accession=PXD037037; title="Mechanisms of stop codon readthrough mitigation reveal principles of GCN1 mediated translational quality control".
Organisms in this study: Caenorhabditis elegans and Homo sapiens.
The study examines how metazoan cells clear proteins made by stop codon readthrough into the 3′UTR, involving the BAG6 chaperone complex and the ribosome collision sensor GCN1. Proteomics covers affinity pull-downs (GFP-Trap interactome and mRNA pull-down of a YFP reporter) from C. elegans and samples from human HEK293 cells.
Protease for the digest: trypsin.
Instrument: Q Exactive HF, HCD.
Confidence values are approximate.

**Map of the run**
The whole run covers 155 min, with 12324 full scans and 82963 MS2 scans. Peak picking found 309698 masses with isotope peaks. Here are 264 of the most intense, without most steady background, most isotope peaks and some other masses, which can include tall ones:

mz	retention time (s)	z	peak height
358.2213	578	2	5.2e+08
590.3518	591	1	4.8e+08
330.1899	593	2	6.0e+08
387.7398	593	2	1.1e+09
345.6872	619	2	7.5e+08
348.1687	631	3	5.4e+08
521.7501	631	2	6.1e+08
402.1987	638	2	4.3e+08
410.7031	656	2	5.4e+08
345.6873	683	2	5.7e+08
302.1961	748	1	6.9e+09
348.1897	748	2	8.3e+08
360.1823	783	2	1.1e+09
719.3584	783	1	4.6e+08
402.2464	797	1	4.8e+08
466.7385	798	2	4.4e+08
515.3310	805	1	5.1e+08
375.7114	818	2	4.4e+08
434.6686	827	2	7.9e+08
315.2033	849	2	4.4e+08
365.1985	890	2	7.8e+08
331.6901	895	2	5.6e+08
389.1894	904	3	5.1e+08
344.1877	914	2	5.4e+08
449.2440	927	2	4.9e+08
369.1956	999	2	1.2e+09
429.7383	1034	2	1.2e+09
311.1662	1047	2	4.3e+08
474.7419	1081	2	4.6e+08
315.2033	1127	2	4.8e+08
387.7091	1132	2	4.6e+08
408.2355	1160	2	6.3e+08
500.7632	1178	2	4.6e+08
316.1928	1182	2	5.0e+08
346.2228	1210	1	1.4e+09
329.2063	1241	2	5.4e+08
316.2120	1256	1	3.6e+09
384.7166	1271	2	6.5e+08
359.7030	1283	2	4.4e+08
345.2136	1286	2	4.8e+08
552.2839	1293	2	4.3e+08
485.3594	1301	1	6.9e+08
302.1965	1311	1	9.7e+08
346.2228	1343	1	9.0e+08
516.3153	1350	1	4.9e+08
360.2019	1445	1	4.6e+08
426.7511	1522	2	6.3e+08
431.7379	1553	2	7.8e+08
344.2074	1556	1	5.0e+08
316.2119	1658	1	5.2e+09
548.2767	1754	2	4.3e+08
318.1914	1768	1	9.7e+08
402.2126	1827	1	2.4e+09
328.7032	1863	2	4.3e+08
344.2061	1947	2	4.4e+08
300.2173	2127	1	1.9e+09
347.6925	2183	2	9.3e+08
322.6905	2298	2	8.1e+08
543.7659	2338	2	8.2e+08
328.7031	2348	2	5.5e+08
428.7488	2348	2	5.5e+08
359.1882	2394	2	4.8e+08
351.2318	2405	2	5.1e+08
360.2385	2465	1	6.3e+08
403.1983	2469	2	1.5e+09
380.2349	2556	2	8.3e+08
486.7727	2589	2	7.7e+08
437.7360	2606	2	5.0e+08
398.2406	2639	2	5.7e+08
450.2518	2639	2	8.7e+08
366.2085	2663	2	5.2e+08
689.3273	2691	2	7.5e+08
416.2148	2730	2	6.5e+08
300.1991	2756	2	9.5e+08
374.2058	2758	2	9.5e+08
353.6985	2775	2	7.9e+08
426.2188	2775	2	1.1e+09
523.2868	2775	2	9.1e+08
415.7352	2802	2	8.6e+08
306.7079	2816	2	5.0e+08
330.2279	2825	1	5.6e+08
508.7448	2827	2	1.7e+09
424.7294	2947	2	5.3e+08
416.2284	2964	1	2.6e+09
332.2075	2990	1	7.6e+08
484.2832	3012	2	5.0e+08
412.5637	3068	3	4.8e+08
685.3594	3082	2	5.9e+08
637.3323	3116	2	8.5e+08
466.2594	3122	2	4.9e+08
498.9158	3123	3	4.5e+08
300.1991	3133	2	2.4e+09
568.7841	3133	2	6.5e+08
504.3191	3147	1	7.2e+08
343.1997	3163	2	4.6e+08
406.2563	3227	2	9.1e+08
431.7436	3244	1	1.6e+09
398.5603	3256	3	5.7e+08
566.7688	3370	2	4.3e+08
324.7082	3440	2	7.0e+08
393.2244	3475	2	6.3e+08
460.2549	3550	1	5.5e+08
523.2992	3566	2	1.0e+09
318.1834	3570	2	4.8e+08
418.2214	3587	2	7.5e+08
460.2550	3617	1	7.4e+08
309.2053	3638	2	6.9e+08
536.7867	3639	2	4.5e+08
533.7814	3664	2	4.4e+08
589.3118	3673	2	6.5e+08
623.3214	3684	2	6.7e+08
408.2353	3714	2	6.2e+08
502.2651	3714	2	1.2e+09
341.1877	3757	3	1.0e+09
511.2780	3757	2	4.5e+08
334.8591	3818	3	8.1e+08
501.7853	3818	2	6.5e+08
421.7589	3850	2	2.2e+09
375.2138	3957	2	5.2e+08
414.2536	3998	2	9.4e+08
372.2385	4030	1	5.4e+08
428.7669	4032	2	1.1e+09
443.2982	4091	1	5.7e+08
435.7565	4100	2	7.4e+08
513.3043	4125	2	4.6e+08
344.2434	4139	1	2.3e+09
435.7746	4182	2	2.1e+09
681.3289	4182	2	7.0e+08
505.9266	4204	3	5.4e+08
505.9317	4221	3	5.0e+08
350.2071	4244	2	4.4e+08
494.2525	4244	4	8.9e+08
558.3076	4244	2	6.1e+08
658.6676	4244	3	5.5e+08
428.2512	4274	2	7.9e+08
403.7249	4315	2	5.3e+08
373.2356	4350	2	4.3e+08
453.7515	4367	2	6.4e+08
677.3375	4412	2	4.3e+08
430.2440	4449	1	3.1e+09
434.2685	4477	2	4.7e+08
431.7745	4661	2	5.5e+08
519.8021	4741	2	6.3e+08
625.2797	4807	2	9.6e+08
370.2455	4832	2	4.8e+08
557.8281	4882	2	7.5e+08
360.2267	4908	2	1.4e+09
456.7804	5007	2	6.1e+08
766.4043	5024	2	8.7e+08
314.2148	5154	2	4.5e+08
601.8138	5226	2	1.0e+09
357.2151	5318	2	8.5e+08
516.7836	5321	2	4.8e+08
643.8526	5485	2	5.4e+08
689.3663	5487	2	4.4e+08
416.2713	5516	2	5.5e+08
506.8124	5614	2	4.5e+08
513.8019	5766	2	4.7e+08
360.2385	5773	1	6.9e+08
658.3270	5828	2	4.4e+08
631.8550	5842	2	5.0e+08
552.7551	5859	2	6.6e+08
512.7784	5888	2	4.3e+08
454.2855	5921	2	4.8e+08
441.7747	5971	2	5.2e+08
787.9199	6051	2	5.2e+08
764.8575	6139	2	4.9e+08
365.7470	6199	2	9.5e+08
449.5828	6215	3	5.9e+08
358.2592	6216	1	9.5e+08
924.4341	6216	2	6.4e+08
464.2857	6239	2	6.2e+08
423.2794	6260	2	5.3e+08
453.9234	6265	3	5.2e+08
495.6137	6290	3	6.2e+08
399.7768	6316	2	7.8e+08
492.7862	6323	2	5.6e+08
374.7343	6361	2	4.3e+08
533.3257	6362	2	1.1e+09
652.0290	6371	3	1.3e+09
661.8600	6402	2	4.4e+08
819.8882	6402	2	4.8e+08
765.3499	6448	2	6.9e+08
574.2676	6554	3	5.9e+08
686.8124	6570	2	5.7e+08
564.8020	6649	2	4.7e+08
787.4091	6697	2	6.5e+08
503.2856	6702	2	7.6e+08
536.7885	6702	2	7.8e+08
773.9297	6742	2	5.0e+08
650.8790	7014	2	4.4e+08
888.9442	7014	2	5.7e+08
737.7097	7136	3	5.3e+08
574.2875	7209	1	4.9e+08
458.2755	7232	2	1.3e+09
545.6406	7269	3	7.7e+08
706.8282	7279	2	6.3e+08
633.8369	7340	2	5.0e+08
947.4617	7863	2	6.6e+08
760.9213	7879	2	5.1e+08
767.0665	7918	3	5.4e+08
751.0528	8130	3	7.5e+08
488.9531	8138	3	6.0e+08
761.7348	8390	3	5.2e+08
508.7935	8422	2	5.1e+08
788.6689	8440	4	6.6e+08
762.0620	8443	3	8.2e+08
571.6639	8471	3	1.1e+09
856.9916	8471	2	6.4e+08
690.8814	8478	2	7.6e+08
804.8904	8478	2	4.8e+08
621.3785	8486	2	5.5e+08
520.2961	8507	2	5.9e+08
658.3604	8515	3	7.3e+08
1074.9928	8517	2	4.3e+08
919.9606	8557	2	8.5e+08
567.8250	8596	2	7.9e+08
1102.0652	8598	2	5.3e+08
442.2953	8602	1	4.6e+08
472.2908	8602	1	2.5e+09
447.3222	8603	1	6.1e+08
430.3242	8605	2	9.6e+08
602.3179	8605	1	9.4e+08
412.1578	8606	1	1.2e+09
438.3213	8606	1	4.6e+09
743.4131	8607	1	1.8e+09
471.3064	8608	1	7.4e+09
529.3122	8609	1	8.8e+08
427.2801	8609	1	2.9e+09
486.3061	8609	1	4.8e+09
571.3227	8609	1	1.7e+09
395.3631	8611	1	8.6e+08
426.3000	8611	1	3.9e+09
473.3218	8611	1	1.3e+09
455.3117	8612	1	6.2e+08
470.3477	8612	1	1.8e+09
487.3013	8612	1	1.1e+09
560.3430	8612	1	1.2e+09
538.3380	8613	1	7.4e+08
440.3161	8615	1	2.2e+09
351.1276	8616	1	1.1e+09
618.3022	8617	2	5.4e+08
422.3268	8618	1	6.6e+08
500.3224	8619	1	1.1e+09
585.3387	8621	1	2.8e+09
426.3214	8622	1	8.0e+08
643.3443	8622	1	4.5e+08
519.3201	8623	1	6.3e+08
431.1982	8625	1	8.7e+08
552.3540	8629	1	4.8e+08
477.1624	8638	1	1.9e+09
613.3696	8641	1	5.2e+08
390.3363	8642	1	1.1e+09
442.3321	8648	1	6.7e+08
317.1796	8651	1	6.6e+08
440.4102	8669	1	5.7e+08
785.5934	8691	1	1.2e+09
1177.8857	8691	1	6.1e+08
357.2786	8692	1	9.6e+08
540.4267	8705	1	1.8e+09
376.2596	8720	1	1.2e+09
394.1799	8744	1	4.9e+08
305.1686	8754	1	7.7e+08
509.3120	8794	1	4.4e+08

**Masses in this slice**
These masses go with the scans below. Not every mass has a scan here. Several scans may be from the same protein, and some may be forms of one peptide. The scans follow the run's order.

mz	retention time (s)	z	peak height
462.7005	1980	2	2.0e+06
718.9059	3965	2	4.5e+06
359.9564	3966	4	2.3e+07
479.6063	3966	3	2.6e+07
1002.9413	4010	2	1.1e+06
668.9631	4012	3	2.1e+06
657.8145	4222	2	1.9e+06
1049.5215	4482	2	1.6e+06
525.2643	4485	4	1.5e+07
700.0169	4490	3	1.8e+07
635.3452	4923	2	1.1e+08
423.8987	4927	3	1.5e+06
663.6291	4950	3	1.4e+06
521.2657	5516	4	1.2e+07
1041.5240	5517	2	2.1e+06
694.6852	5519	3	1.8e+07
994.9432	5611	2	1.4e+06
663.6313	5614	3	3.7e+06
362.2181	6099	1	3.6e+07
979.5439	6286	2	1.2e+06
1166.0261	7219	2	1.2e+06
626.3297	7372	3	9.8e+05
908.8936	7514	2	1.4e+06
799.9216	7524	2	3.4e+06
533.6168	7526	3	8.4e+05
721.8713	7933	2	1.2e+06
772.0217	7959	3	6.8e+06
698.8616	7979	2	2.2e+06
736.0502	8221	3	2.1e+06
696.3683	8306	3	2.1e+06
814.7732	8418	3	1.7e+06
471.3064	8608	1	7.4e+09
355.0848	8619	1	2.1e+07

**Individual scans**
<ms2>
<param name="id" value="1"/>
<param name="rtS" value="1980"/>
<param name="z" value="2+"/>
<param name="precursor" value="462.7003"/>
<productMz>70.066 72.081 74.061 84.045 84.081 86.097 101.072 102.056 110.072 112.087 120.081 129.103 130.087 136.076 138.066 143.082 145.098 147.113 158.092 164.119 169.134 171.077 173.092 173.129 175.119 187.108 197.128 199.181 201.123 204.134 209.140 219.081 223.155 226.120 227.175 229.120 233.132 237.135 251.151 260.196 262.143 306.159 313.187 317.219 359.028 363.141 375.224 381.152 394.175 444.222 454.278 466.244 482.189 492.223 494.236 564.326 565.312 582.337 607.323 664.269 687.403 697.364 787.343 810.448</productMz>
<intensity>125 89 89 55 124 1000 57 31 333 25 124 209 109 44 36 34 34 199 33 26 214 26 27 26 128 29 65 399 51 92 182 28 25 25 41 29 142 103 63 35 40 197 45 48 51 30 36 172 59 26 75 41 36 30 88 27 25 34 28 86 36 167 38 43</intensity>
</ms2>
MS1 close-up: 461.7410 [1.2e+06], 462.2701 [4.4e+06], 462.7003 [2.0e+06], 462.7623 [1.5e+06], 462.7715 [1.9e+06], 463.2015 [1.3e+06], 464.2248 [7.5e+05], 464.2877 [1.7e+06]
Fragment annotation:
175.119 → y1 +R
306.159 → y2 +M
492.223 → y4 +AD
664.269 → y6 +GD
158.092 → y1-NH3
197.128 → b2-CH4SO
233.132 → a2
86.097 → imm. L/I
112.087 → imm. R-NH3
Leading candidate: M[Oxidation]IGDADMR - 0.95

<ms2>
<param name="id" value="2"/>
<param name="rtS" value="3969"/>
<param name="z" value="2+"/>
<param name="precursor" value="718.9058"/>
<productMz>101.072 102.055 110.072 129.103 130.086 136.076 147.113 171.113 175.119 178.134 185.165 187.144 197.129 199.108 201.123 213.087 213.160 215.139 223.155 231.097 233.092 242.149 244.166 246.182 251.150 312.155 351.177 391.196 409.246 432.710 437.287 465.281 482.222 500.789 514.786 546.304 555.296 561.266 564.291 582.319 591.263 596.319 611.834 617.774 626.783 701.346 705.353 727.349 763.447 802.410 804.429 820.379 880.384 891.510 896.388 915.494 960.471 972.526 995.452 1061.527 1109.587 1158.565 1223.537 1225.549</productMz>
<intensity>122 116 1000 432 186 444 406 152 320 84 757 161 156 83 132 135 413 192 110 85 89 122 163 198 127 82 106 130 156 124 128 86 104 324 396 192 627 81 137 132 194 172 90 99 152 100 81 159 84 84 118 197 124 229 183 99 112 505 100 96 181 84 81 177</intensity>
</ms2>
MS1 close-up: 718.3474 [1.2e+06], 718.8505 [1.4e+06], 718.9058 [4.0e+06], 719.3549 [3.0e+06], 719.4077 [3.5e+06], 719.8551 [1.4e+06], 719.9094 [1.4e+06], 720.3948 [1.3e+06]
Fragment annotation:
147.113 → y1 +K
246.182 → y2 +V
409.246 → y3 +Y
546.304 → y4 +H
972.526 → y8
1109.587 → y9 +H
555.296 → y9++
611.834 → y10++ +L
215.139 → b2 +LT
465.281 → b4 +LH
763.447 → b7 +GLQ
891.510 → b8 +Q
514.786 → b9++ +H
596.319 → b10++ +Y
129.103 → y1-H2O
130.086 → y1-NH3
197.129 → b2-H2O
187.144 → a2
437.287 → a4
171.113 → int(GL)
223.155 → int(LH-CO)
242.149 → int(LQ)
251.150 → int(LH)
101.072 → imm. Q
110.072 → imm. H
136.076 → imm. Y
Leading candidate: LTLHGLQQHYVK - 0.99

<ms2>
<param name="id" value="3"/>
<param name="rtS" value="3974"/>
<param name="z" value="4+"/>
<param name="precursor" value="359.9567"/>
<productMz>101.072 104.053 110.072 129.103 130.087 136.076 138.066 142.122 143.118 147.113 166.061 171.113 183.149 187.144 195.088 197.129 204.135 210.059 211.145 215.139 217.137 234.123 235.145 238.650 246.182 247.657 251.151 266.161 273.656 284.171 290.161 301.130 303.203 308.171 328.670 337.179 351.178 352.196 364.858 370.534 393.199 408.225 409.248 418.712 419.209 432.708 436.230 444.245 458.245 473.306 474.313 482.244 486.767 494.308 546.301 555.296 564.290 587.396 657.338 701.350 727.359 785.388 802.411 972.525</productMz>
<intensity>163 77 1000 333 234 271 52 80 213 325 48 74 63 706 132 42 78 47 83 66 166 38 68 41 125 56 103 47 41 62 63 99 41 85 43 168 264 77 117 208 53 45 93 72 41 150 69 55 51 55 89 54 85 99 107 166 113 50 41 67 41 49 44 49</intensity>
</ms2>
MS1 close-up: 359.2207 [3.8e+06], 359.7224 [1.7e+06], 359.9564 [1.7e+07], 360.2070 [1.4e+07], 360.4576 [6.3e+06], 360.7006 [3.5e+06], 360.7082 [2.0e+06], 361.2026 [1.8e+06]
Same neutral mass as scan 2, at another charge and at about the same time. The peaks in common include that scan's b2, y1, y2, y3, y4, y8 and y9++.
Fragment annotation:
147.113 → y1 +K
246.182 → y2 +V
409.248 → y3 +Y
546.301 → y4 +H
273.656 → y4++
972.525 → y8
486.767 → y8++
555.296 → y9++ +H
370.534 → y9+++
408.225 → y10+++ +L
215.139 → b2 +LT
129.103 → y1-H2O
130.087 → y1-NH3
657.338 → y5-NH3
785.388 → y6-NH3
393.199 → y6-NH3++
197.129 → b2-H2O
187.144 → a2
143.118 → int(GL-CO)
171.113 → int(GL)
195.088 → int(HG)
251.151 → int(LH)
301.130 → int(HY)
308.171 → int(LHG)
352.196 → int(TLH)
436.230 → int(HGLQ)
101.072 → imm. Q
110.072 → imm. H
136.076 → imm. Y
Leading candidate: LTLHGLQQHYVK - 0.99

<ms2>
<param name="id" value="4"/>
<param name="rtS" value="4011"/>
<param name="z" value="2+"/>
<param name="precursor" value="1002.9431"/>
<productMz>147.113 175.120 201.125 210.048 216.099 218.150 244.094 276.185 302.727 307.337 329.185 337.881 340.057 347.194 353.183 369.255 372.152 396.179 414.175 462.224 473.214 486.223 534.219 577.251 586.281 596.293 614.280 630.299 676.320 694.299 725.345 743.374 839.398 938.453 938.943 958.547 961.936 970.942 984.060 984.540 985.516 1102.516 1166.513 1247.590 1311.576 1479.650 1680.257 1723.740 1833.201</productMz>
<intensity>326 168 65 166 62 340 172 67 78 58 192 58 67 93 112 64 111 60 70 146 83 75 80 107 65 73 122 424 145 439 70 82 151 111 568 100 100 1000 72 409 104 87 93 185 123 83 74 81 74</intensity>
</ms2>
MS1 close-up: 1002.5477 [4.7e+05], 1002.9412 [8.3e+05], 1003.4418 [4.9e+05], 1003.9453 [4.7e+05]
Fragment annotation:
147.113 → y1 +K
218.150 → y2 +A
347.194 → y3 +E
462.224 → y4 +D
577.251 → y5 +D
676.320 → y6 +V
938.453 → y8 +VY
1311.576 → y11 +PM[Oxidation]E
694.299 → b5
534.219 → b8++ +PM[Oxidation]E
1166.513 → b9 +V
201.125 → y2-NH3
329.185 → y3-H2O
1247.590 → y11-CH4SO
630.299 → b5-CH4SO
1723.740 → b14-CH4SO
276.185 → a2
970.942 → prec-CH4SO++
Leading candidate: RFM[Oxidation]QDPM[Oxidation]EVYVDDEAK - 0.99

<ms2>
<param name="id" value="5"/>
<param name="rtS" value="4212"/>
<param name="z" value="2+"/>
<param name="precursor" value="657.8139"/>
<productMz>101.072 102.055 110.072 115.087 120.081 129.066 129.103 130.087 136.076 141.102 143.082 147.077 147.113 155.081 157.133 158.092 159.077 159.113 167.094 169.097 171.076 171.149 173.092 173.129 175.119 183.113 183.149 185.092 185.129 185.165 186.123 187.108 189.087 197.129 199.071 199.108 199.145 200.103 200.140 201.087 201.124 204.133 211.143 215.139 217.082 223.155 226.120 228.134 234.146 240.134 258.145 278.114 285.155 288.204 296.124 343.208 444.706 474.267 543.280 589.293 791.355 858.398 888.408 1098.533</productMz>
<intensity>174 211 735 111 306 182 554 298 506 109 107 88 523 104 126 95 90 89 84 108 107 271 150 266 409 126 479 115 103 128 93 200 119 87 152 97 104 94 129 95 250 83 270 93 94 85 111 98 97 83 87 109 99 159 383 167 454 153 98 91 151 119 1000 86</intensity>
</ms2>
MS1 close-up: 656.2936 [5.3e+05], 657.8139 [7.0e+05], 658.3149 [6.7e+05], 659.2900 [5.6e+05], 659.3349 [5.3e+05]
Fragment annotation:
175.119 → y1 +R
288.204 → y2 +L
474.267 → y4 +GE
589.293 → y5 +D
791.355 → y7 +SD
888.408 → y8 +P
444.706 → y8++
1098.533 → y10 +PL
217.082 → b2 +ES
158.092 → y1-NH3
199.071 → b2-H2O
296.124 → b3-H2O
102.055 → a1
189.087 → a2
Leading candidate: ESPLPSDDGELR - 0.99

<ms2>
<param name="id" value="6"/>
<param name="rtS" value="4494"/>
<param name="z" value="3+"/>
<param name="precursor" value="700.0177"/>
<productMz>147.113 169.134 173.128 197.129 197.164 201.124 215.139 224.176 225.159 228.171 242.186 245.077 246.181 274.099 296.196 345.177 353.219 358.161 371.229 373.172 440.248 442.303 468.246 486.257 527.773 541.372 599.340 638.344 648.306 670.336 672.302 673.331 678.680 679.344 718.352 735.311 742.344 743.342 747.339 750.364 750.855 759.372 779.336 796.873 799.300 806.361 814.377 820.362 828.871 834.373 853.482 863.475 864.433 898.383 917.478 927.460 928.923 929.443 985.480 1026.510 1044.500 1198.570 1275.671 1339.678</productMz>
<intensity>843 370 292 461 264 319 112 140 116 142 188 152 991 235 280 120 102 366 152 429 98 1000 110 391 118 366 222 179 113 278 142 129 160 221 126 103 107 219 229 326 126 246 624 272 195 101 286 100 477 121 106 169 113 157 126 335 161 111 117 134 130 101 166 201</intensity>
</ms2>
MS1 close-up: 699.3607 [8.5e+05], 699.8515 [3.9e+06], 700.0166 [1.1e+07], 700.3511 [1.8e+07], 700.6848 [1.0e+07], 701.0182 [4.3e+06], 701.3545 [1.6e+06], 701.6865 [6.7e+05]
Fragment annotation:
147.113 → y1 +K
246.181 → y2 +V
173.128 → y3++ +V
442.303 → y4 +P
541.372 → y5 +V
917.478 → y8 +NM[Oxidation]D
527.773 → y9++ +H
1339.678 → y12 +PST
670.336 → y12++
928.923 → y16++
985.480 → y17++ +L
242.186 → b2 +KL
371.229 → b3 +E
486.257 → b4 +D
599.340 → b5 +I
759.372 → b6 +C[Carbamidomethyl]
1044.500 → b9 +PST
648.306 → b11++ +HN
779.336 → b13++ +M[Oxidation]D
828.871 → b14++ +V
228.171 → y2-H2O
853.482 → y8-CH4SO
1275.671 → y12-CH4SO
224.176 → b2-H2O
225.159 → b2-NH3
353.219 → b3-H2O
468.246 → b4-H2O
742.344 → b6-NH3
820.362 → b14-NH3++
678.680 → prec-CH4SO+++
169.134 → int(VP-CO)
197.129 → int(VP)
245.077 → int(ED)
296.196 → int(VPV)
358.161 → int(LED)
Leading candidate: KLEDIC[Carbamidomethyl]PSTHNM[Oxidation]DVPVVK - 0.99

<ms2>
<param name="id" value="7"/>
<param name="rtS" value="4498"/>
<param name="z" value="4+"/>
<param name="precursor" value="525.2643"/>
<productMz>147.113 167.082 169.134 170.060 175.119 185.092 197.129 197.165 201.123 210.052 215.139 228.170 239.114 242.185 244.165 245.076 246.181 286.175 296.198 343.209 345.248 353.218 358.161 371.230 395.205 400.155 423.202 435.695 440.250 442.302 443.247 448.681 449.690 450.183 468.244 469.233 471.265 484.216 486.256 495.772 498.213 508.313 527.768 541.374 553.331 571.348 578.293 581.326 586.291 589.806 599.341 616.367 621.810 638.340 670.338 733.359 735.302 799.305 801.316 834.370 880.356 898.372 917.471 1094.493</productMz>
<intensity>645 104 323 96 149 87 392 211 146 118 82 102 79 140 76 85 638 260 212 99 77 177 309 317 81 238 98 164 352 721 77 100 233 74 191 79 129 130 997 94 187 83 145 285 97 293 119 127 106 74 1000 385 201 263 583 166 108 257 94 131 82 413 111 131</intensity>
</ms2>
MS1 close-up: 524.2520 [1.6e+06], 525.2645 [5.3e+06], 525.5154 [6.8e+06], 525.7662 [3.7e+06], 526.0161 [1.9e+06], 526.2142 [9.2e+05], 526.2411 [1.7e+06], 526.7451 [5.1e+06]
Same neutral mass as scan 6, in a different charge state and at about the same time. Shared peaks include scan 6's b5, y1, y2, y4, y5, y8, y9++ and y12++.
Fragment annotation:
147.113 → y1 +K
246.181 → y2 +V
345.248 → y3 +V
442.302 → y4 +P
541.374 → y5 +V
917.471 → y8 +NM[Oxidation]D
527.768 → y9++ +H
578.293 → y10++ +T
621.810 → y11++ +S
670.338 → y12++ +P
242.185 → b2 +KL
371.230 → b3 +E
486.256 → b4 +D
599.341 → b5 +I
228.170 → y2-H2O
495.772 → y9-CH4SO++
638.340 → y12-CH4SO++
353.218 → b3-H2O
468.244 → b4-H2O
469.233 → b4-NH3
581.326 → b5-H2O
571.348 → a5
167.082 → int(PS-H2O)
169.134 → int(VP-CO)
185.092 → int(PS)
197.129 → int(VP)
239.114 → int(TH)
245.076 → int(ED)
296.198 → int(VPV)
358.161 → int(LED)
Leading candidate: KLEDIC[Carbamidomethyl]PSTHNM[Oxidation]DVPVVK - 0.99

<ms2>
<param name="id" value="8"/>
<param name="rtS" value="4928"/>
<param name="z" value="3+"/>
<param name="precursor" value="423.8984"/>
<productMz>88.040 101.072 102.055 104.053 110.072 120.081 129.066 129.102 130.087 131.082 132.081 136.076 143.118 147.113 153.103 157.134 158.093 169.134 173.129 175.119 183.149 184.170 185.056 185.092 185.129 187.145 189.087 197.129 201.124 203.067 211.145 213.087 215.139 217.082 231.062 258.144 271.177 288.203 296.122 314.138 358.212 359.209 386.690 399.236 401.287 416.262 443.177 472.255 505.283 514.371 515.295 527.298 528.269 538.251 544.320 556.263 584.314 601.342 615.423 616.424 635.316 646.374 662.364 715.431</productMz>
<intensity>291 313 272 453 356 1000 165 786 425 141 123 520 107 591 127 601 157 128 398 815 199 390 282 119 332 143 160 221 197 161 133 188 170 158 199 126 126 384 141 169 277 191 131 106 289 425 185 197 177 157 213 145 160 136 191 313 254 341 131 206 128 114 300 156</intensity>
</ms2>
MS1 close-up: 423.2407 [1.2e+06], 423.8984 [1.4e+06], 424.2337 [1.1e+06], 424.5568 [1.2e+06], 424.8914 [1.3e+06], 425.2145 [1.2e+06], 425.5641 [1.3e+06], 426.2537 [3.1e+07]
Fragment annotation:
175.119 → y1 +R
288.203 → y2 +I
416.262 → y3 +Q
544.320 → y4 +Q
601.342 → y5 +G
211.145 → b2 +LP
556.263 → b5 +DTE
158.093 → y1-NH3
271.177 → y2-NH3
399.236 → y3-NH3
527.298 → y4-NH3
584.314 → y5-NH3
538.251 → b5-H2O
183.149 → a2
528.269 → a5
443.177 → int(PDTE)
88.040 → imm. D
101.072 → imm. Q
102.055 → imm. E
Leading candidate: LPDTELGQQIR - 0.99

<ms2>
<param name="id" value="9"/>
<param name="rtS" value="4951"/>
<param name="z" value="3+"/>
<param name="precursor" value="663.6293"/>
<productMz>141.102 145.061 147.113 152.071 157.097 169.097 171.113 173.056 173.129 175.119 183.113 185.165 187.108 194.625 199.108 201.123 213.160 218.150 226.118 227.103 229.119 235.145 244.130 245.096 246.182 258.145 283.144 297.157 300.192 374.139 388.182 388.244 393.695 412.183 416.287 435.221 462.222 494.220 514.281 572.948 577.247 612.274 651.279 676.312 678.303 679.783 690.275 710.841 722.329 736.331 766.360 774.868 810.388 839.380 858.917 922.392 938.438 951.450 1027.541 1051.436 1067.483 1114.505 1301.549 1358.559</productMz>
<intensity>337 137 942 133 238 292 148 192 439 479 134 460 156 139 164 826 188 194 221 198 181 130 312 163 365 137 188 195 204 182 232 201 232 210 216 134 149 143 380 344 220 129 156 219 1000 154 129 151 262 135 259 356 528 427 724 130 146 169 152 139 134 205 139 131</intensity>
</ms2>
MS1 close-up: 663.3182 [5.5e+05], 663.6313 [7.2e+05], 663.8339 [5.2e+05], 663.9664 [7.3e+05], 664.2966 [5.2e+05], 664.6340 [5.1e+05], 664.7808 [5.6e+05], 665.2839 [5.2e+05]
Compared with scan 4, this peptide measures about 16.01 Da lighter. The peaks in common include that scan's y1, y2, y4, y5 and y6. Shifted by that mass: scan 4's b5 to 678.303.
Fragment annotation:
147.113 → y1 +K
218.150 → y2 +A
462.222 → y4 +DE
577.247 → y5 +D
676.312 → y6 +V
839.380 → y7 +Y
1067.483 → y9 +EV
435.221 → b3 +RFM
678.303 → b5 +QD
388.182 → b6++ +P
922.392 → b7 +M[Oxidation]
1051.436 → b8 +E
201.123 → y2-NH3
374.139 → int(PM[Oxidation]E)
Leading candidate: RFMQDPM[Oxidation]EVYVDDEAK - 0.99

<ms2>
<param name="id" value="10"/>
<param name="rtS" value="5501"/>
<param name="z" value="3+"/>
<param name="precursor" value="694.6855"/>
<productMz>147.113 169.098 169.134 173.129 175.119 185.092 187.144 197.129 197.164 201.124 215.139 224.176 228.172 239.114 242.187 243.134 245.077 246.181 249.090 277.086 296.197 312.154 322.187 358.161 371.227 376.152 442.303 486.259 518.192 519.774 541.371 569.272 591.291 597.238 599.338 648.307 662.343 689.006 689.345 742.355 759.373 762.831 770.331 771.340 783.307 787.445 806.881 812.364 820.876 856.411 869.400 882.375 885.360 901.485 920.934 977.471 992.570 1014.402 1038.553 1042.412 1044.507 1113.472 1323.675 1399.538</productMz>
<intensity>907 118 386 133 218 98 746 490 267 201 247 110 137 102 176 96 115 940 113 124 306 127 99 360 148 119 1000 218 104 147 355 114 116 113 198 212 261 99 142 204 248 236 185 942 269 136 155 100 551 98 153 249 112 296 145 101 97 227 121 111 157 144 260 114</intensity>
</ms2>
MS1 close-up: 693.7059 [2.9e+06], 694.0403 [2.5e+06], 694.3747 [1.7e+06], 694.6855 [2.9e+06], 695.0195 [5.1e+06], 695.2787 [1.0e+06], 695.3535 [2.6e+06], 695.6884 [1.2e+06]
Against scan 7, this peptide measures about 15.99 Da lighter. Recurring here: scan 7's b2, b3, b4, b5, y1, y2, y4 and y5. Shifted by that mass, divided by the ion's charge: scan 7's y8 to 901.485, y9++ to 519.774, y12++ to 662.343.
Fragment annotation:
147.113 → y1 +K
246.181 → y2 +V
173.129 → y3++ +V
442.303 → y4 +P
541.371 → y5 +V
787.445 → y7 +MD
901.485 → y8 +N
1038.553 → y9 +H
519.774 → y9++
1323.675 → y12 +PST
662.343 → y12++
742.355 → y13++ +C[Carbamidomethyl]
920.934 → y16++ +EDI
977.471 → y17++ +L
242.187 → b2 +KL
371.227 → b3 +E
486.259 → b4 +D
599.338 → b5 +I
759.373 → b6 +C[Carbamidomethyl]
1044.507 → b9 +PST
591.291 → b10++ +H
648.307 → b11++ +N
771.340 → b13++ +MD
820.876 → b14++ +V
869.400 → b15++ +P
228.172 → y2-H2O
224.176 → b2-H2O
762.831 → b13-NH3++
812.364 → b14-NH3++
689.006 → prec-NH3+++
169.134 → int(VP-CO)
185.092 → int(PS)
197.129 → int(VP)
215.139 → int(LE-CO)
239.114 → int(TH)
243.134 → int(LE)
245.077 → int(ED)
296.197 → int(VPV)
312.154 → int(DVP)
358.161 → int(LED)
518.192 → int(EDIC[Carbamidomethyl])
689.345 → prec-NH3+++ isotope
Leading candidate: KLEDIC[Carbamidomethyl]PSTHNMDVPVVK - 0.99

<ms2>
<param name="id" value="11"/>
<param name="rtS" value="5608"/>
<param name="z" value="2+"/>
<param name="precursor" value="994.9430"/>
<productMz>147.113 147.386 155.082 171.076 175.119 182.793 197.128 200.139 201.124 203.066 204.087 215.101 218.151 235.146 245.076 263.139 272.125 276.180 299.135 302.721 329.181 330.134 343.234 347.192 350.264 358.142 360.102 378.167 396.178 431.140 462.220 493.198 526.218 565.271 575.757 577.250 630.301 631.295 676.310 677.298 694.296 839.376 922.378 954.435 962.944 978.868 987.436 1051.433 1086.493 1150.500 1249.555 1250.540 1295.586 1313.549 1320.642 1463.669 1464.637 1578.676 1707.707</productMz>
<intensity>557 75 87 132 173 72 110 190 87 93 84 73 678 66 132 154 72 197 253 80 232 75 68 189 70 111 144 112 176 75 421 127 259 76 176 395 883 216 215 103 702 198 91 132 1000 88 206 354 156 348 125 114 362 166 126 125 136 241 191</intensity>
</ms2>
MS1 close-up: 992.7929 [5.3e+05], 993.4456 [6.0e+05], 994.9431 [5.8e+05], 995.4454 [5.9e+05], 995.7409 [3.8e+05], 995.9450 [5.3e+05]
Same neutral mass as scan 9, in a different charge state, but 11 min later. A modification may sit on another residue here, which would move the fragments between the two sites. The peaks in common include that scan's b7, b8, y1, y2, y4, y5, y6 and y7.
Fragment annotation:
147.113 → y1 +K
218.151 → y2 +A
347.192 → y3 +E
462.220 → y4 +D
577.250 → y5 +D
676.310 → y6 +V
839.376 → y7 +Y
1295.586 → y11
694.296 → b5
922.378 → b7 +PM
1051.433 → b8 +E
526.218 → b8++
1150.500 → b9 +V
575.757 → b9++
1313.549 → b10 +Y
200.139 → y2-H2O
201.124 → y2-NH3
329.181 → y3-H2O
630.301 → b5-CH4SO
987.436 → b8-CH4SO
1463.669 → b12-CH4SO
276.180 → a2
962.944 → prec-CH4SO++
215.101 → int(VD)
235.146 → int(VY-CO)
245.076 → int(DE)
263.139 → int(VY)
358.142 → int(PME)
360.102 → int(DDE)
378.167 → int(YVD)
431.140 → int(DDEA)
Leading candidate: RFM[Oxidation]QDPMEVYVDDEAK - 0.99

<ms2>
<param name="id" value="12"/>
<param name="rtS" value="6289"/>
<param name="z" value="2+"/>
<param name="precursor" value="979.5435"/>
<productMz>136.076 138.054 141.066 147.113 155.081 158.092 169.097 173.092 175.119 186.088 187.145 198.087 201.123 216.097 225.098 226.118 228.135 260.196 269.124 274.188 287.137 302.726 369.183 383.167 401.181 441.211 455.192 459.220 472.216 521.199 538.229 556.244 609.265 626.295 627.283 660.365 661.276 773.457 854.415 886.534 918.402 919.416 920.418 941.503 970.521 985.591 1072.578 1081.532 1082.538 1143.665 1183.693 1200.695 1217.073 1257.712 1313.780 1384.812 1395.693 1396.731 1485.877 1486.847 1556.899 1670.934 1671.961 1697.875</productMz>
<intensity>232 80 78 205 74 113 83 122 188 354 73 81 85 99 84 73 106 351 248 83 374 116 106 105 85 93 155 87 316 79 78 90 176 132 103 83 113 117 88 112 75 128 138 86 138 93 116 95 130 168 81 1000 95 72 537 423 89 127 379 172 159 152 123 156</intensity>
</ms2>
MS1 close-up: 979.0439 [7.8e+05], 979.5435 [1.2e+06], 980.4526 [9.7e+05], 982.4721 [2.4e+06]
Fragment annotation:
147.113 → y1 +K
260.196 → y2 +L
660.365 → y5 +RED
773.457 → y6 +I
886.534 → y7 +I
985.591 → y8 +V
1143.665 → y10 +GT
1200.695 → y11 +G
1313.780 → y12 +I
1384.812 → y13 +A
1485.877 → y14 +T
1556.899 → y15 +A
1670.934 → y16 +N
186.088 → b2 +NA
287.137 → b3 +T
401.181 → b4 +N
472.216 → b5 +A
1697.875 → b17
269.124 → b3-H2O
383.167 → b4-H2O
455.192 → b5-NH3
556.244 → b6-NH3
626.295 → b7-H2O
627.283 → b7-NH3
854.415 → b10-NH3
158.092 → a2
970.521 → prec-NH3++
155.081 → int(AT-H2O)
173.092 → int(AT)
198.087 → int(TN-H2O)
201.123 → int(TV)
216.097 → int(TN)
228.135 → int(IGG)
Leading candidate: NATNATAIGGTVIIREDLK at M+1 - 0.99

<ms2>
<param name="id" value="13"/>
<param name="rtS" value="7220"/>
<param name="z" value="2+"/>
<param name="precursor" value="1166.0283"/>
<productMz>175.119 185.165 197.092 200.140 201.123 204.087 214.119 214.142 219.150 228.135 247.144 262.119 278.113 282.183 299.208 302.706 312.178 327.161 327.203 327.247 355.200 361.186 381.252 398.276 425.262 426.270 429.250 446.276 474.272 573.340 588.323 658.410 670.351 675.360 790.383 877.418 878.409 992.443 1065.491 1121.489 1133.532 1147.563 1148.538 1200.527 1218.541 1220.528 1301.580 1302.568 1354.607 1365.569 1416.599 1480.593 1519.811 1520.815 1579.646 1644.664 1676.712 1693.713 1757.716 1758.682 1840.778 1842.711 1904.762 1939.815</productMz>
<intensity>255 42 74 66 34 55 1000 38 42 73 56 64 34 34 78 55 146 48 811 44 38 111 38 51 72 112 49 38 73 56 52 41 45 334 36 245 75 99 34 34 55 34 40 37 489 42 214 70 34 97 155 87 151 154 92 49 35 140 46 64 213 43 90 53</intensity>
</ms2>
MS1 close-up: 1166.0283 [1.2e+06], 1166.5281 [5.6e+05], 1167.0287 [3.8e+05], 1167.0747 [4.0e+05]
Fragment annotation:
175.119 → y1 +R
312.178 → y2 +H
425.262 → y3 +L
588.323 → y4 +Y
675.360 → y5 +S
790.383 → y6 +D
877.418 → y7 +S
992.443 → y8 +D
1121.489 → y9 +E
1218.541 → y10 +P
1365.569 → y11 +M[Oxidation]
1480.593 → y12 +D
1757.716 → y14 +NY
1904.762 → y15 +F
214.119 → b2 +VN
327.203 → b3 +I
426.270 → b4 +V
573.340 → b5 +F
1200.527 → y10-H2O
1301.580 → y11-CH4SO
1416.599 → y12-CH4SO
1693.713 → y14-CH4SO
1840.778 → y15-CH4SO
197.092 → b2-NH3
670.351 → b6-NH3
299.208 → a3
398.276 → a4
1133.532 → prec-CH4SO++
200.140 → int(NI-CO)
219.150 → int(VF-CO)
228.135 → int(NI)
247.144 → int(VF)
262.119 → int(FN)
278.113 → int(NY)
361.186 → int(VFN)
474.272 → int(NIVF)
Leading candidate: VNIVFNYDM[Oxidation]PEDSDSYLHR at M+1 - 0.99

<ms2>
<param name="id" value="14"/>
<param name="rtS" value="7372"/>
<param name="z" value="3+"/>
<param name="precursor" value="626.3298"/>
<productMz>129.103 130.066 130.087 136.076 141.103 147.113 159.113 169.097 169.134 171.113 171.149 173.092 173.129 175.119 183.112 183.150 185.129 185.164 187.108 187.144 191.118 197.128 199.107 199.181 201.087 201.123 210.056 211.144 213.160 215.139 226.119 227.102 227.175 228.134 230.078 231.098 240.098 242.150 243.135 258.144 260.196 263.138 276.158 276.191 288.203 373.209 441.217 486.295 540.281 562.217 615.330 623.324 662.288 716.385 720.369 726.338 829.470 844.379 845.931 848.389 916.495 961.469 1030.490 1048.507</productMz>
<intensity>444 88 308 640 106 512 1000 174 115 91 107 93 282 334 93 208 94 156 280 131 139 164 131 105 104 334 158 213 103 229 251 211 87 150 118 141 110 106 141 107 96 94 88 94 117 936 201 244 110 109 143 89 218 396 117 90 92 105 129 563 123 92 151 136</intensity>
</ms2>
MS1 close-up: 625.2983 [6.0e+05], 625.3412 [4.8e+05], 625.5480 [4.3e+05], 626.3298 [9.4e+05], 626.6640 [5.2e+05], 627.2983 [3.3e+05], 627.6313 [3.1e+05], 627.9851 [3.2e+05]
Fragment annotation:
147.113 → y1 +K
276.158 → y2 +E
373.209 → y3 +P
486.295 → y4 +L
615.330 → y5 +E
716.385 → y6 +T
829.470 → y7 +I
916.495 → y8 +S
845.931 → y14++
187.108 → b2 +SV
848.389 → b7
961.469 → b8 +I
1048.507 → b9 +S
129.103 → y1-H2O
130.087 → y1-NH3
258.144 → y2-H2O
130.066 → y2-NH3++
169.097 → b2-H2O
1030.490 → b9-H2O
159.113 → a2
173.129 → int(IS-CO)
183.112 → int(IS-H2O)
183.150 → int(LP-CO)
187.144 → int(IT-CO)
197.128 → int(IT-H2O)
199.107 → int(PE-CO)
201.123 → int(IS)
211.144 → int(LP)
215.139 → int(IT)
227.102 → int(PE)
228.134 → int(VQ)
231.098 → int(TE)
243.135 → int(EL)
Leading candidate: SVQDRFDISITELPEK - 0.99

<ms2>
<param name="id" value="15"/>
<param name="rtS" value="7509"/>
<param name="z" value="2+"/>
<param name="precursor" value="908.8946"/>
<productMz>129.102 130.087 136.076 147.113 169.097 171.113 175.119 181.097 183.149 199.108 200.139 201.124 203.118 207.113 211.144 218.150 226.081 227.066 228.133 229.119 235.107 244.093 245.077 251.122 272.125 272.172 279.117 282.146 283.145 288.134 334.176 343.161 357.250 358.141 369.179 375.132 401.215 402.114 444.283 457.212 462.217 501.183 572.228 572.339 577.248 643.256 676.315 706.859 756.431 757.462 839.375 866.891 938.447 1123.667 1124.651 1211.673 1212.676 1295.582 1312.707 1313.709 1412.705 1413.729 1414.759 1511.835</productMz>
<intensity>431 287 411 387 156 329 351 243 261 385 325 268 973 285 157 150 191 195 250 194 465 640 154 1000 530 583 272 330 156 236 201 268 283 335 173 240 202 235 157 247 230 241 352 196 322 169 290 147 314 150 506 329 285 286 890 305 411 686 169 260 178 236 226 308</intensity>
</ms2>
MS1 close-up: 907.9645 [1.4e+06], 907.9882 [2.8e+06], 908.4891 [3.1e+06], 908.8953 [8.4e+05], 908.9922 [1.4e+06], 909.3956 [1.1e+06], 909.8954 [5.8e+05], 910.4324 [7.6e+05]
Against scan 9, this peptide measures about 172.09 Da lighter. Recurring here: scan 9's y1, y2, y4, y5, y6 and y7.
Fragment annotation:
147.113 → y1 +K
218.150 → y2 +A
462.217 → y4 +DE
577.248 → y5 +D
676.315 → y6 +V
839.375 → y7 +Y
938.447 → y8 +V
1295.582 → y11 +PME
279.117 → b2 +FM
129.102 → y1-H2O
130.087 → y1-NH3
200.139 → y2-H2O
201.124 → y2-NH3
251.122 → a2
358.141 → int(PME)
375.132 → int(MQD)
457.212 → int(PMEV)
136.076 → imm. Y
Leading candidate: FMQDPMEVYVDDEAK - 0.99

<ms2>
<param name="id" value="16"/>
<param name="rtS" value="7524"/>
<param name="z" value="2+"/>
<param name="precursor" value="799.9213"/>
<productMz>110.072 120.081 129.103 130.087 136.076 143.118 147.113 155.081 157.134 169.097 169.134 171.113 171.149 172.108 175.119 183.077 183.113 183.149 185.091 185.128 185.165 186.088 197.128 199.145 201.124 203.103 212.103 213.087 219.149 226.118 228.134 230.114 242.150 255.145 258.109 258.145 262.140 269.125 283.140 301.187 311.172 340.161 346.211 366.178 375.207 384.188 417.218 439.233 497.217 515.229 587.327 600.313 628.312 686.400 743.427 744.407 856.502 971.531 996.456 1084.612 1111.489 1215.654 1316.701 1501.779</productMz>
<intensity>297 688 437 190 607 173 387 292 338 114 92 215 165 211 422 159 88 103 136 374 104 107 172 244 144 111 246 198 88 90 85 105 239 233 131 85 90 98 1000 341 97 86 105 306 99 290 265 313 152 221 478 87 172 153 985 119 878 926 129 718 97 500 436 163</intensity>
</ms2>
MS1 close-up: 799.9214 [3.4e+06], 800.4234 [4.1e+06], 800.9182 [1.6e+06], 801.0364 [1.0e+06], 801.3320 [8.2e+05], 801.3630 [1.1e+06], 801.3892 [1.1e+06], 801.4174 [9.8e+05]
Fragment annotation:
175.119 → y1 +R
417.218 → y5
587.327 → y7 +GI
686.400 → y8 +V
856.502 → y10 +IG
971.531 → y11 +D
1084.612 → y12 +L
1215.654 → y13 +M
1316.701 → y14 +T
1501.779 → y16 +GQ
155.081 → b2 +PG
283.140 → b3 +Q
384.188 → b4 +T
515.229 → b5 +M
628.312 → b6 +L
366.178 → b4-H2O
497.217 → b5-H2O
255.145 → a3
143.118 → int(IG-CO)
171.113 → int(IG)
186.088 → int(GQ)
212.103 → int(QT-H2O)
228.134 → int(GIG)
230.114 → int(QT)
Leading candidate: PGQTMLDIGVGIGGGAR - 0.99

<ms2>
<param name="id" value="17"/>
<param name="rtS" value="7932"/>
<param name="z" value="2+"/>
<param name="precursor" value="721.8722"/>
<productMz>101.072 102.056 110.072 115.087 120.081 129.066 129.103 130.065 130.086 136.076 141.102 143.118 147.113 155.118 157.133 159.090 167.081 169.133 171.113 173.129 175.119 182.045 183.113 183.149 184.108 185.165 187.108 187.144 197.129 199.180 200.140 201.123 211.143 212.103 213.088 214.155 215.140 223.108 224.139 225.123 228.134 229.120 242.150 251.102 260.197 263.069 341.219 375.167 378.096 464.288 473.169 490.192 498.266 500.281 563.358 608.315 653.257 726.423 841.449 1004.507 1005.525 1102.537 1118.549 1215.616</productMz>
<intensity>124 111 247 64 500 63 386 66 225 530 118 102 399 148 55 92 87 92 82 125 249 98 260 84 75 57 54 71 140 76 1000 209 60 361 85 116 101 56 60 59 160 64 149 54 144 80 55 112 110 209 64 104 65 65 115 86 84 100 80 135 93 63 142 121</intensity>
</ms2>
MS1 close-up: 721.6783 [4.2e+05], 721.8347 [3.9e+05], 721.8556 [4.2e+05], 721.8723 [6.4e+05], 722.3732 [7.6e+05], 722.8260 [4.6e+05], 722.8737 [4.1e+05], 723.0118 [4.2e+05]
Fragment annotation:
147.113 → y1 +K
260.197 → y2 +I
464.288 → y4 +GF
563.358 → y5 +V
726.423 → y6 +Y
841.449 → y7 +D
1004.507 → y8 +Y
1118.549 → y9 +N
1215.616 → y10 +P
608.315 → y10++
228.134 → b2 +NL
129.103 → y1-H2O
130.086 → y1-NH3
200.140 → a2
183.149 → int(LP-CO)
184.108 → int(PN-CO)
211.143 → int(LP)
212.103 → int(PN)
375.167 → int(PNY)
490.192 → int(PNYD)
653.257 → int(PNYDY)
120.081 → imm. F
136.076 → imm. Y
Leading candidate: NLPNYDYVGFIK - 0.99

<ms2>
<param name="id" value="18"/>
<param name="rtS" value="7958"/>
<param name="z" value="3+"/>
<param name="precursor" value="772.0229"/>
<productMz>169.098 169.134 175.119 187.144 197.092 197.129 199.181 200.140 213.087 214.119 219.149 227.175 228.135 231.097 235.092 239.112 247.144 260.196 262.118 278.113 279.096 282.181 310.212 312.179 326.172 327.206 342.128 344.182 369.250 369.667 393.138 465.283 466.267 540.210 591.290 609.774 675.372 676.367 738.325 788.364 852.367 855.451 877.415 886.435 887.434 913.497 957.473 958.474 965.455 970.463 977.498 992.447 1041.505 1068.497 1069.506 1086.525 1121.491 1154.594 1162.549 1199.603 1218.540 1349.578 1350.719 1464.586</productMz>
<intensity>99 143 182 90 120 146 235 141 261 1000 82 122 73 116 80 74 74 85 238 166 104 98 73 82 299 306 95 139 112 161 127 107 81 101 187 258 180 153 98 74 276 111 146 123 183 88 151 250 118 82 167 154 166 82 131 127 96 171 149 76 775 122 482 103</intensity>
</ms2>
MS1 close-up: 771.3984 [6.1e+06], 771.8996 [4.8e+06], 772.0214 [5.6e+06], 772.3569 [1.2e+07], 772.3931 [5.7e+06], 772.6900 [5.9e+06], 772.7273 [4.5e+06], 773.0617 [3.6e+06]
Fragment annotation:
175.119 → y1 +R
312.179 → y2 +H
877.415 → y7
992.447 → y8 +D
1121.491 → y9 +E
1218.540 → y10 +P
609.774 → y10++
1349.578 → y11 +M
214.119 → b2 +VN
327.206 → b3 +I
197.092 → b2-NH3
342.128 → int(PED)
393.138 → int(NYD)
540.210 → int(FNYD)
Leading candidate: VNIVFNYDMPEDSDSYLHR - 0.99

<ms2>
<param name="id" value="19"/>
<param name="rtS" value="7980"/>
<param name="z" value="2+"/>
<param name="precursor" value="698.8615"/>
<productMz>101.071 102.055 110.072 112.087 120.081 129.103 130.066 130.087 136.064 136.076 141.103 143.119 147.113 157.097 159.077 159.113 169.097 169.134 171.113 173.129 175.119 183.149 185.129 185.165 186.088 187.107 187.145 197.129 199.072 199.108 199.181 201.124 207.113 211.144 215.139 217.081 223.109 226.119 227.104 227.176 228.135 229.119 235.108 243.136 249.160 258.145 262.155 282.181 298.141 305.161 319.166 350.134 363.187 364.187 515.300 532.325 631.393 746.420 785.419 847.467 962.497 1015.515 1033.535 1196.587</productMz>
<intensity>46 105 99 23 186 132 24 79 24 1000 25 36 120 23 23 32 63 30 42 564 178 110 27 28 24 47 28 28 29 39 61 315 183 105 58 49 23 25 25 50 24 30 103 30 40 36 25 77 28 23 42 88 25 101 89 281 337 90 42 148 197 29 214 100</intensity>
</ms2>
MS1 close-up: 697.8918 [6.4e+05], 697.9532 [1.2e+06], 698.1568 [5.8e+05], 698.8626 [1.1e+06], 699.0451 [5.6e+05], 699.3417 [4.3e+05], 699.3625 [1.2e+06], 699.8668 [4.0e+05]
Fragment annotation:
175.119 → y1 +R
532.325 → y4 +PLF
631.393 → y5 +V
746.420 → y6 +D
847.467 → y7 +T
962.497 → y8 +D
1033.535 → y9 +A
1196.587 → y10 +Y
201.124 → b2 +SL
364.187 → b3 +Y
305.161 → y2-NH3
515.300 → y4-NH3
1015.515 → y9-H2O
173.129 → a2
169.134 → int(VP-CO)
183.149 → int(PL-CO)
197.129 → int(VP)
199.072 → int(DT-H2O)
207.113 → int(YA-CO)
211.144 → int(PL)
217.081 → int(DT)
235.108 → int(YA)
350.134 → int(YAD)
112.087 → imm. R-NH3
120.081 → imm. F
136.076 → imm. Y
Leading candidate: SLYADTDVPLFR - 0.99

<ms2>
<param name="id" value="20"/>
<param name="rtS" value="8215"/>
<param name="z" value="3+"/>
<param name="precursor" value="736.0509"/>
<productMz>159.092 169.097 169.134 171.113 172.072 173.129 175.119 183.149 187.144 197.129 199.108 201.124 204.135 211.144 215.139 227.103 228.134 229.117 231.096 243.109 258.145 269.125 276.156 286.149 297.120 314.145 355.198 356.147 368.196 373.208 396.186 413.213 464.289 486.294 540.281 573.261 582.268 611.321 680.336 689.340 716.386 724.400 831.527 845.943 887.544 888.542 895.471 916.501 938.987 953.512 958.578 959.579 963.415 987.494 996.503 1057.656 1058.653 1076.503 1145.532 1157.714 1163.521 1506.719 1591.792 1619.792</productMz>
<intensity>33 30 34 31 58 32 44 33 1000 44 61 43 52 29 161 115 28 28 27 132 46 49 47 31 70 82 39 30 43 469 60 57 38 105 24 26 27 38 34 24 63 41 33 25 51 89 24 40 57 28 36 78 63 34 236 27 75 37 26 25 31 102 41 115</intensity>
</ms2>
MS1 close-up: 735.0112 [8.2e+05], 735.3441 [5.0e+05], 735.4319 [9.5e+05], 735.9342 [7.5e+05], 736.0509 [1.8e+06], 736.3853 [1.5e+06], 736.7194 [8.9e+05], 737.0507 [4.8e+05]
Against scan 14, the neutral mass is about 329.16 Da heavier. Recurring here: that scan's y2, y3, y4, y6, y8 and y14++.
Fragment annotation:
276.156 → y2 +EK
373.208 → y3 +P
486.294 → y4 +L
716.386 → y6 +TE
916.501 → y8 +SI
724.400 → y12++
845.943 → y14++ +QD
895.471 → y15++ +V
938.987 → y16++ +S
996.503 → y17++ +N[Deamidated]
215.139 → b2 +TL
689.340 → b12++
1591.792 → b14 +IT
258.145 → y2-H2O
355.198 → y3-H2O
987.494 → y17-H2O++
197.129 → b2-H2O
680.336 → b12-H2O++
187.144 → a2
173.129 → int(IS-CO)
183.149 → int(LP-CO)
199.108 → int(PE-CO)
201.124 → int(IS)
211.144 → int(LP)
227.103 → int(PE)
228.134 → int(VQ)
229.117 → int(LN[Deamidated])
231.096 → int(TE)
Leading candidate: TLN[Deamidated]SVQDRFDISITELPEK - 0.99

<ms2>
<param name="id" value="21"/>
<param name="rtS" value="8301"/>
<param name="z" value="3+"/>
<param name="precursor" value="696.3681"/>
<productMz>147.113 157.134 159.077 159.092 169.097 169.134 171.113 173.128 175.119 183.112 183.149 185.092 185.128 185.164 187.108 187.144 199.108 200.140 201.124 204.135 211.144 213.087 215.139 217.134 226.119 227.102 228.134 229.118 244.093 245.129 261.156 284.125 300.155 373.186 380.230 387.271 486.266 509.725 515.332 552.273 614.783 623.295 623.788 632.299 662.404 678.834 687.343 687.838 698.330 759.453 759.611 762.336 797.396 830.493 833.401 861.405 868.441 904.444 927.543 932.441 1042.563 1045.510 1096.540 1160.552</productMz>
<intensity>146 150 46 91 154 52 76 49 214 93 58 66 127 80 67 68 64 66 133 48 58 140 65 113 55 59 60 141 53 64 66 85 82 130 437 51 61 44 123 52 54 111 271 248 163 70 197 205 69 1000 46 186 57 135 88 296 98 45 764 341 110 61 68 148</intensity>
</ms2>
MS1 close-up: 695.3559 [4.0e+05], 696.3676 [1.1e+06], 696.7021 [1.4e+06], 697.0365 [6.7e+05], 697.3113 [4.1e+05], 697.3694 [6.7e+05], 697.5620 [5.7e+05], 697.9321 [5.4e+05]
Fragment annotation:
175.119 → y1 +R
387.271 → y3 +LV
515.332 → y4 +Q
662.404 → y5 +F
759.453 → y6 +P
380.230 → y6++
830.493 → y7 +A
927.543 → y8 +P
1042.563 → y9 +D
762.336 → b6
861.405 → b7 +V
932.441 → b8 +A
1160.552 → b10 +ID
868.441 → b8-CH4SO
904.444 → a8
157.134 → int(AI-CO)
169.097 → int(PA)
171.113 → int(VA)
185.092 → int(DP-CO)
185.128 → int(AI)
201.124 → int(LD-CO)
213.087 → int(DP)
217.134 → int(PF-CO)
229.118 → int(LD)
245.129 → int(PF)
284.125 → int(DPA)
300.155 → int(EVA)
373.186 → int(PFQ)
Leading candidate: KLDM[Oxidation]EEVAIDPAPFQLVR - 0.99

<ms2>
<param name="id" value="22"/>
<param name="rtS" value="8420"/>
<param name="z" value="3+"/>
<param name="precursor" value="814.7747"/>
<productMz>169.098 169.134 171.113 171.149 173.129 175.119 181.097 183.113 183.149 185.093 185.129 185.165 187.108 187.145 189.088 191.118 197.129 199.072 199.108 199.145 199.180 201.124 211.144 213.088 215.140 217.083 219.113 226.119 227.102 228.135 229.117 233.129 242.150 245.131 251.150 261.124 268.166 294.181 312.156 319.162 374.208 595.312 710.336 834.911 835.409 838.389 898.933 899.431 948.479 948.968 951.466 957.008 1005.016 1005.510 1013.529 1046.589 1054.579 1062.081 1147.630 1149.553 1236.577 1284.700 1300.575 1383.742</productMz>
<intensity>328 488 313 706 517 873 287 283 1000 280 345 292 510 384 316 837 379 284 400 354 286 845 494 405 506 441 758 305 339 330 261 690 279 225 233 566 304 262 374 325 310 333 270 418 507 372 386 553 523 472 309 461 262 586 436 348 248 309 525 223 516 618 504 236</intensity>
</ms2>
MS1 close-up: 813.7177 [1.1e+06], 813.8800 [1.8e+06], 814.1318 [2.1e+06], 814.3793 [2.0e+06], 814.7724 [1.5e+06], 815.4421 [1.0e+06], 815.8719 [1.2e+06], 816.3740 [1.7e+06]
Fragment annotation:
175.119 → y1 +R
1046.589 → y9
1147.630 → y10 +T
1284.700 → y11 +H
1383.742 → y12 +V
957.008 → y17++
1062.081 → y19++ +PL
219.113 → b2 +AF
191.118 → a2
Leading candidate: AFTPLTSNVQVHTSLEQLSTIR - 0.90

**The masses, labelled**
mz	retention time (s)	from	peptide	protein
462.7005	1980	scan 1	M[Oxidation]IGDADMR	hel-1
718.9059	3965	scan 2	LTLHGLQQHYVK	hel-1
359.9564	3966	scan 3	LTLHGLQQHYVK	hel-1
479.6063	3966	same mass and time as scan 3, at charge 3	LTLHGLQQHYVK	hel-1
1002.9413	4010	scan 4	RFM[Oxidation]QDPM[Oxidation]EVYVDDEAK	hel-1
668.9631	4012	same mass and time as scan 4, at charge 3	RFM[Oxidation]QDPM[Oxidation]EVYVDDEAK	hel-1
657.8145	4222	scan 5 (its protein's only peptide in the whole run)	ESPLPSDDGELR	Uncharacterized protein (O17168) (rests on one peptide)
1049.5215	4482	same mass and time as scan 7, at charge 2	KLEDIC[Carbamidomethyl]PSTHNM[Oxidation]DVPVVK	iff-2 (or a close relative)
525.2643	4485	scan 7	KLEDIC[Carbamidomethyl]PSTHNM[Oxidation]DVPVVK	iff-2 (or a close relative)
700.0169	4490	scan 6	KLEDIC[Carbamidomethyl]PSTHNM[Oxidation]DVPVVK	iff-2 (or a close relative)
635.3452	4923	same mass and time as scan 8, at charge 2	LPDTELGQQIR	iff-2
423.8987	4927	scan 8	LPDTELGQQIR	iff-2
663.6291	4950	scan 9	RFMQDPM[Oxidation]EVYVDDEAK	hel-1
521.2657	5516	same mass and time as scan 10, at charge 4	KLEDIC[Carbamidomethyl]PSTHNMDVPVVK	iff-2 (or a close relative)
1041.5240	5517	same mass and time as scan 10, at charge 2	KLEDIC[Carbamidomethyl]PSTHNMDVPVVK	iff-2 (or a close relative)
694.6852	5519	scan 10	KLEDIC[Carbamidomethyl]PSTHNMDVPVVK	iff-2 (or a close relative)
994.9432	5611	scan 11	RFM[Oxidation]QDPMEVYVDDEAK	hel-1
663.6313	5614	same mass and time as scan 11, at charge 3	RFM[Oxidation]QDPMEVYVDDEAK	hel-1
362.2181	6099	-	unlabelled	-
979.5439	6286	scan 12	NATNATAIGGTVIIREDLK at M+1	pmt-2
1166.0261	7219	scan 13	VNIVFNYDM[Oxidation]PEDSDSYLHR at M+1	hel-1
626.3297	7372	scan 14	SVQDRFDISITELPEK	hel-1
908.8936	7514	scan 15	FMQDPMEVYVDDEAK	hel-1
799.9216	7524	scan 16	PGQTMLDIGVGIGGGAR	pmt-2
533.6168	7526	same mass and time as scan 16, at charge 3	PGQTMLDIGVGIGGGAR	pmt-2
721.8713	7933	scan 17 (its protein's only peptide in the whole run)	NLPNYDYVGFIK	lin-66 (rests on one peptide)
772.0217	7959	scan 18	VNIVFNYDMPEDSDSYLHR	hel-1
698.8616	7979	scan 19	SLYADTDVPLFR	sec-5
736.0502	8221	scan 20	TLN[Deamidated]SVQDRFDISITELPEK	hel-1
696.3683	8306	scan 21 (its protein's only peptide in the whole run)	KLDM[Oxidation]EEVAIDPAPFQLVR	clh-1 (rests on one peptide)
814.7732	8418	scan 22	AFTPLTSNVQVHTSLEQLSTIR	pmt-2
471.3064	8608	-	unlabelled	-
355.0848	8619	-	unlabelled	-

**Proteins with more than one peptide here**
- Scans 1, 2, 3, 4, 9, 11, 13, 14, 15, 18 and 20: 7 peptides of Spliceosome RNA helicase DDX39B homolog (hel-1, Q18212). These scans cover residues 197-204, 237-264, 352-370 and 395-413 of its 425 residues.
- Scans 6, 7, 8 and 10: 2 peptides of Eukaryotic translation initiation factor 5A-2 (iff-2, Q20751). These scans cover residues 72-89 and 119-129 of its 161 residues. 1 of the peptides could also come from a close relative.
- Scans 12, 16 and 22: 3 peptides of Phosphoethanolamine N-methyltransferase 2 (pmt-2, Q22993). These scans cover residues 42-63, 90-108 and 224-240 of its 437 residues.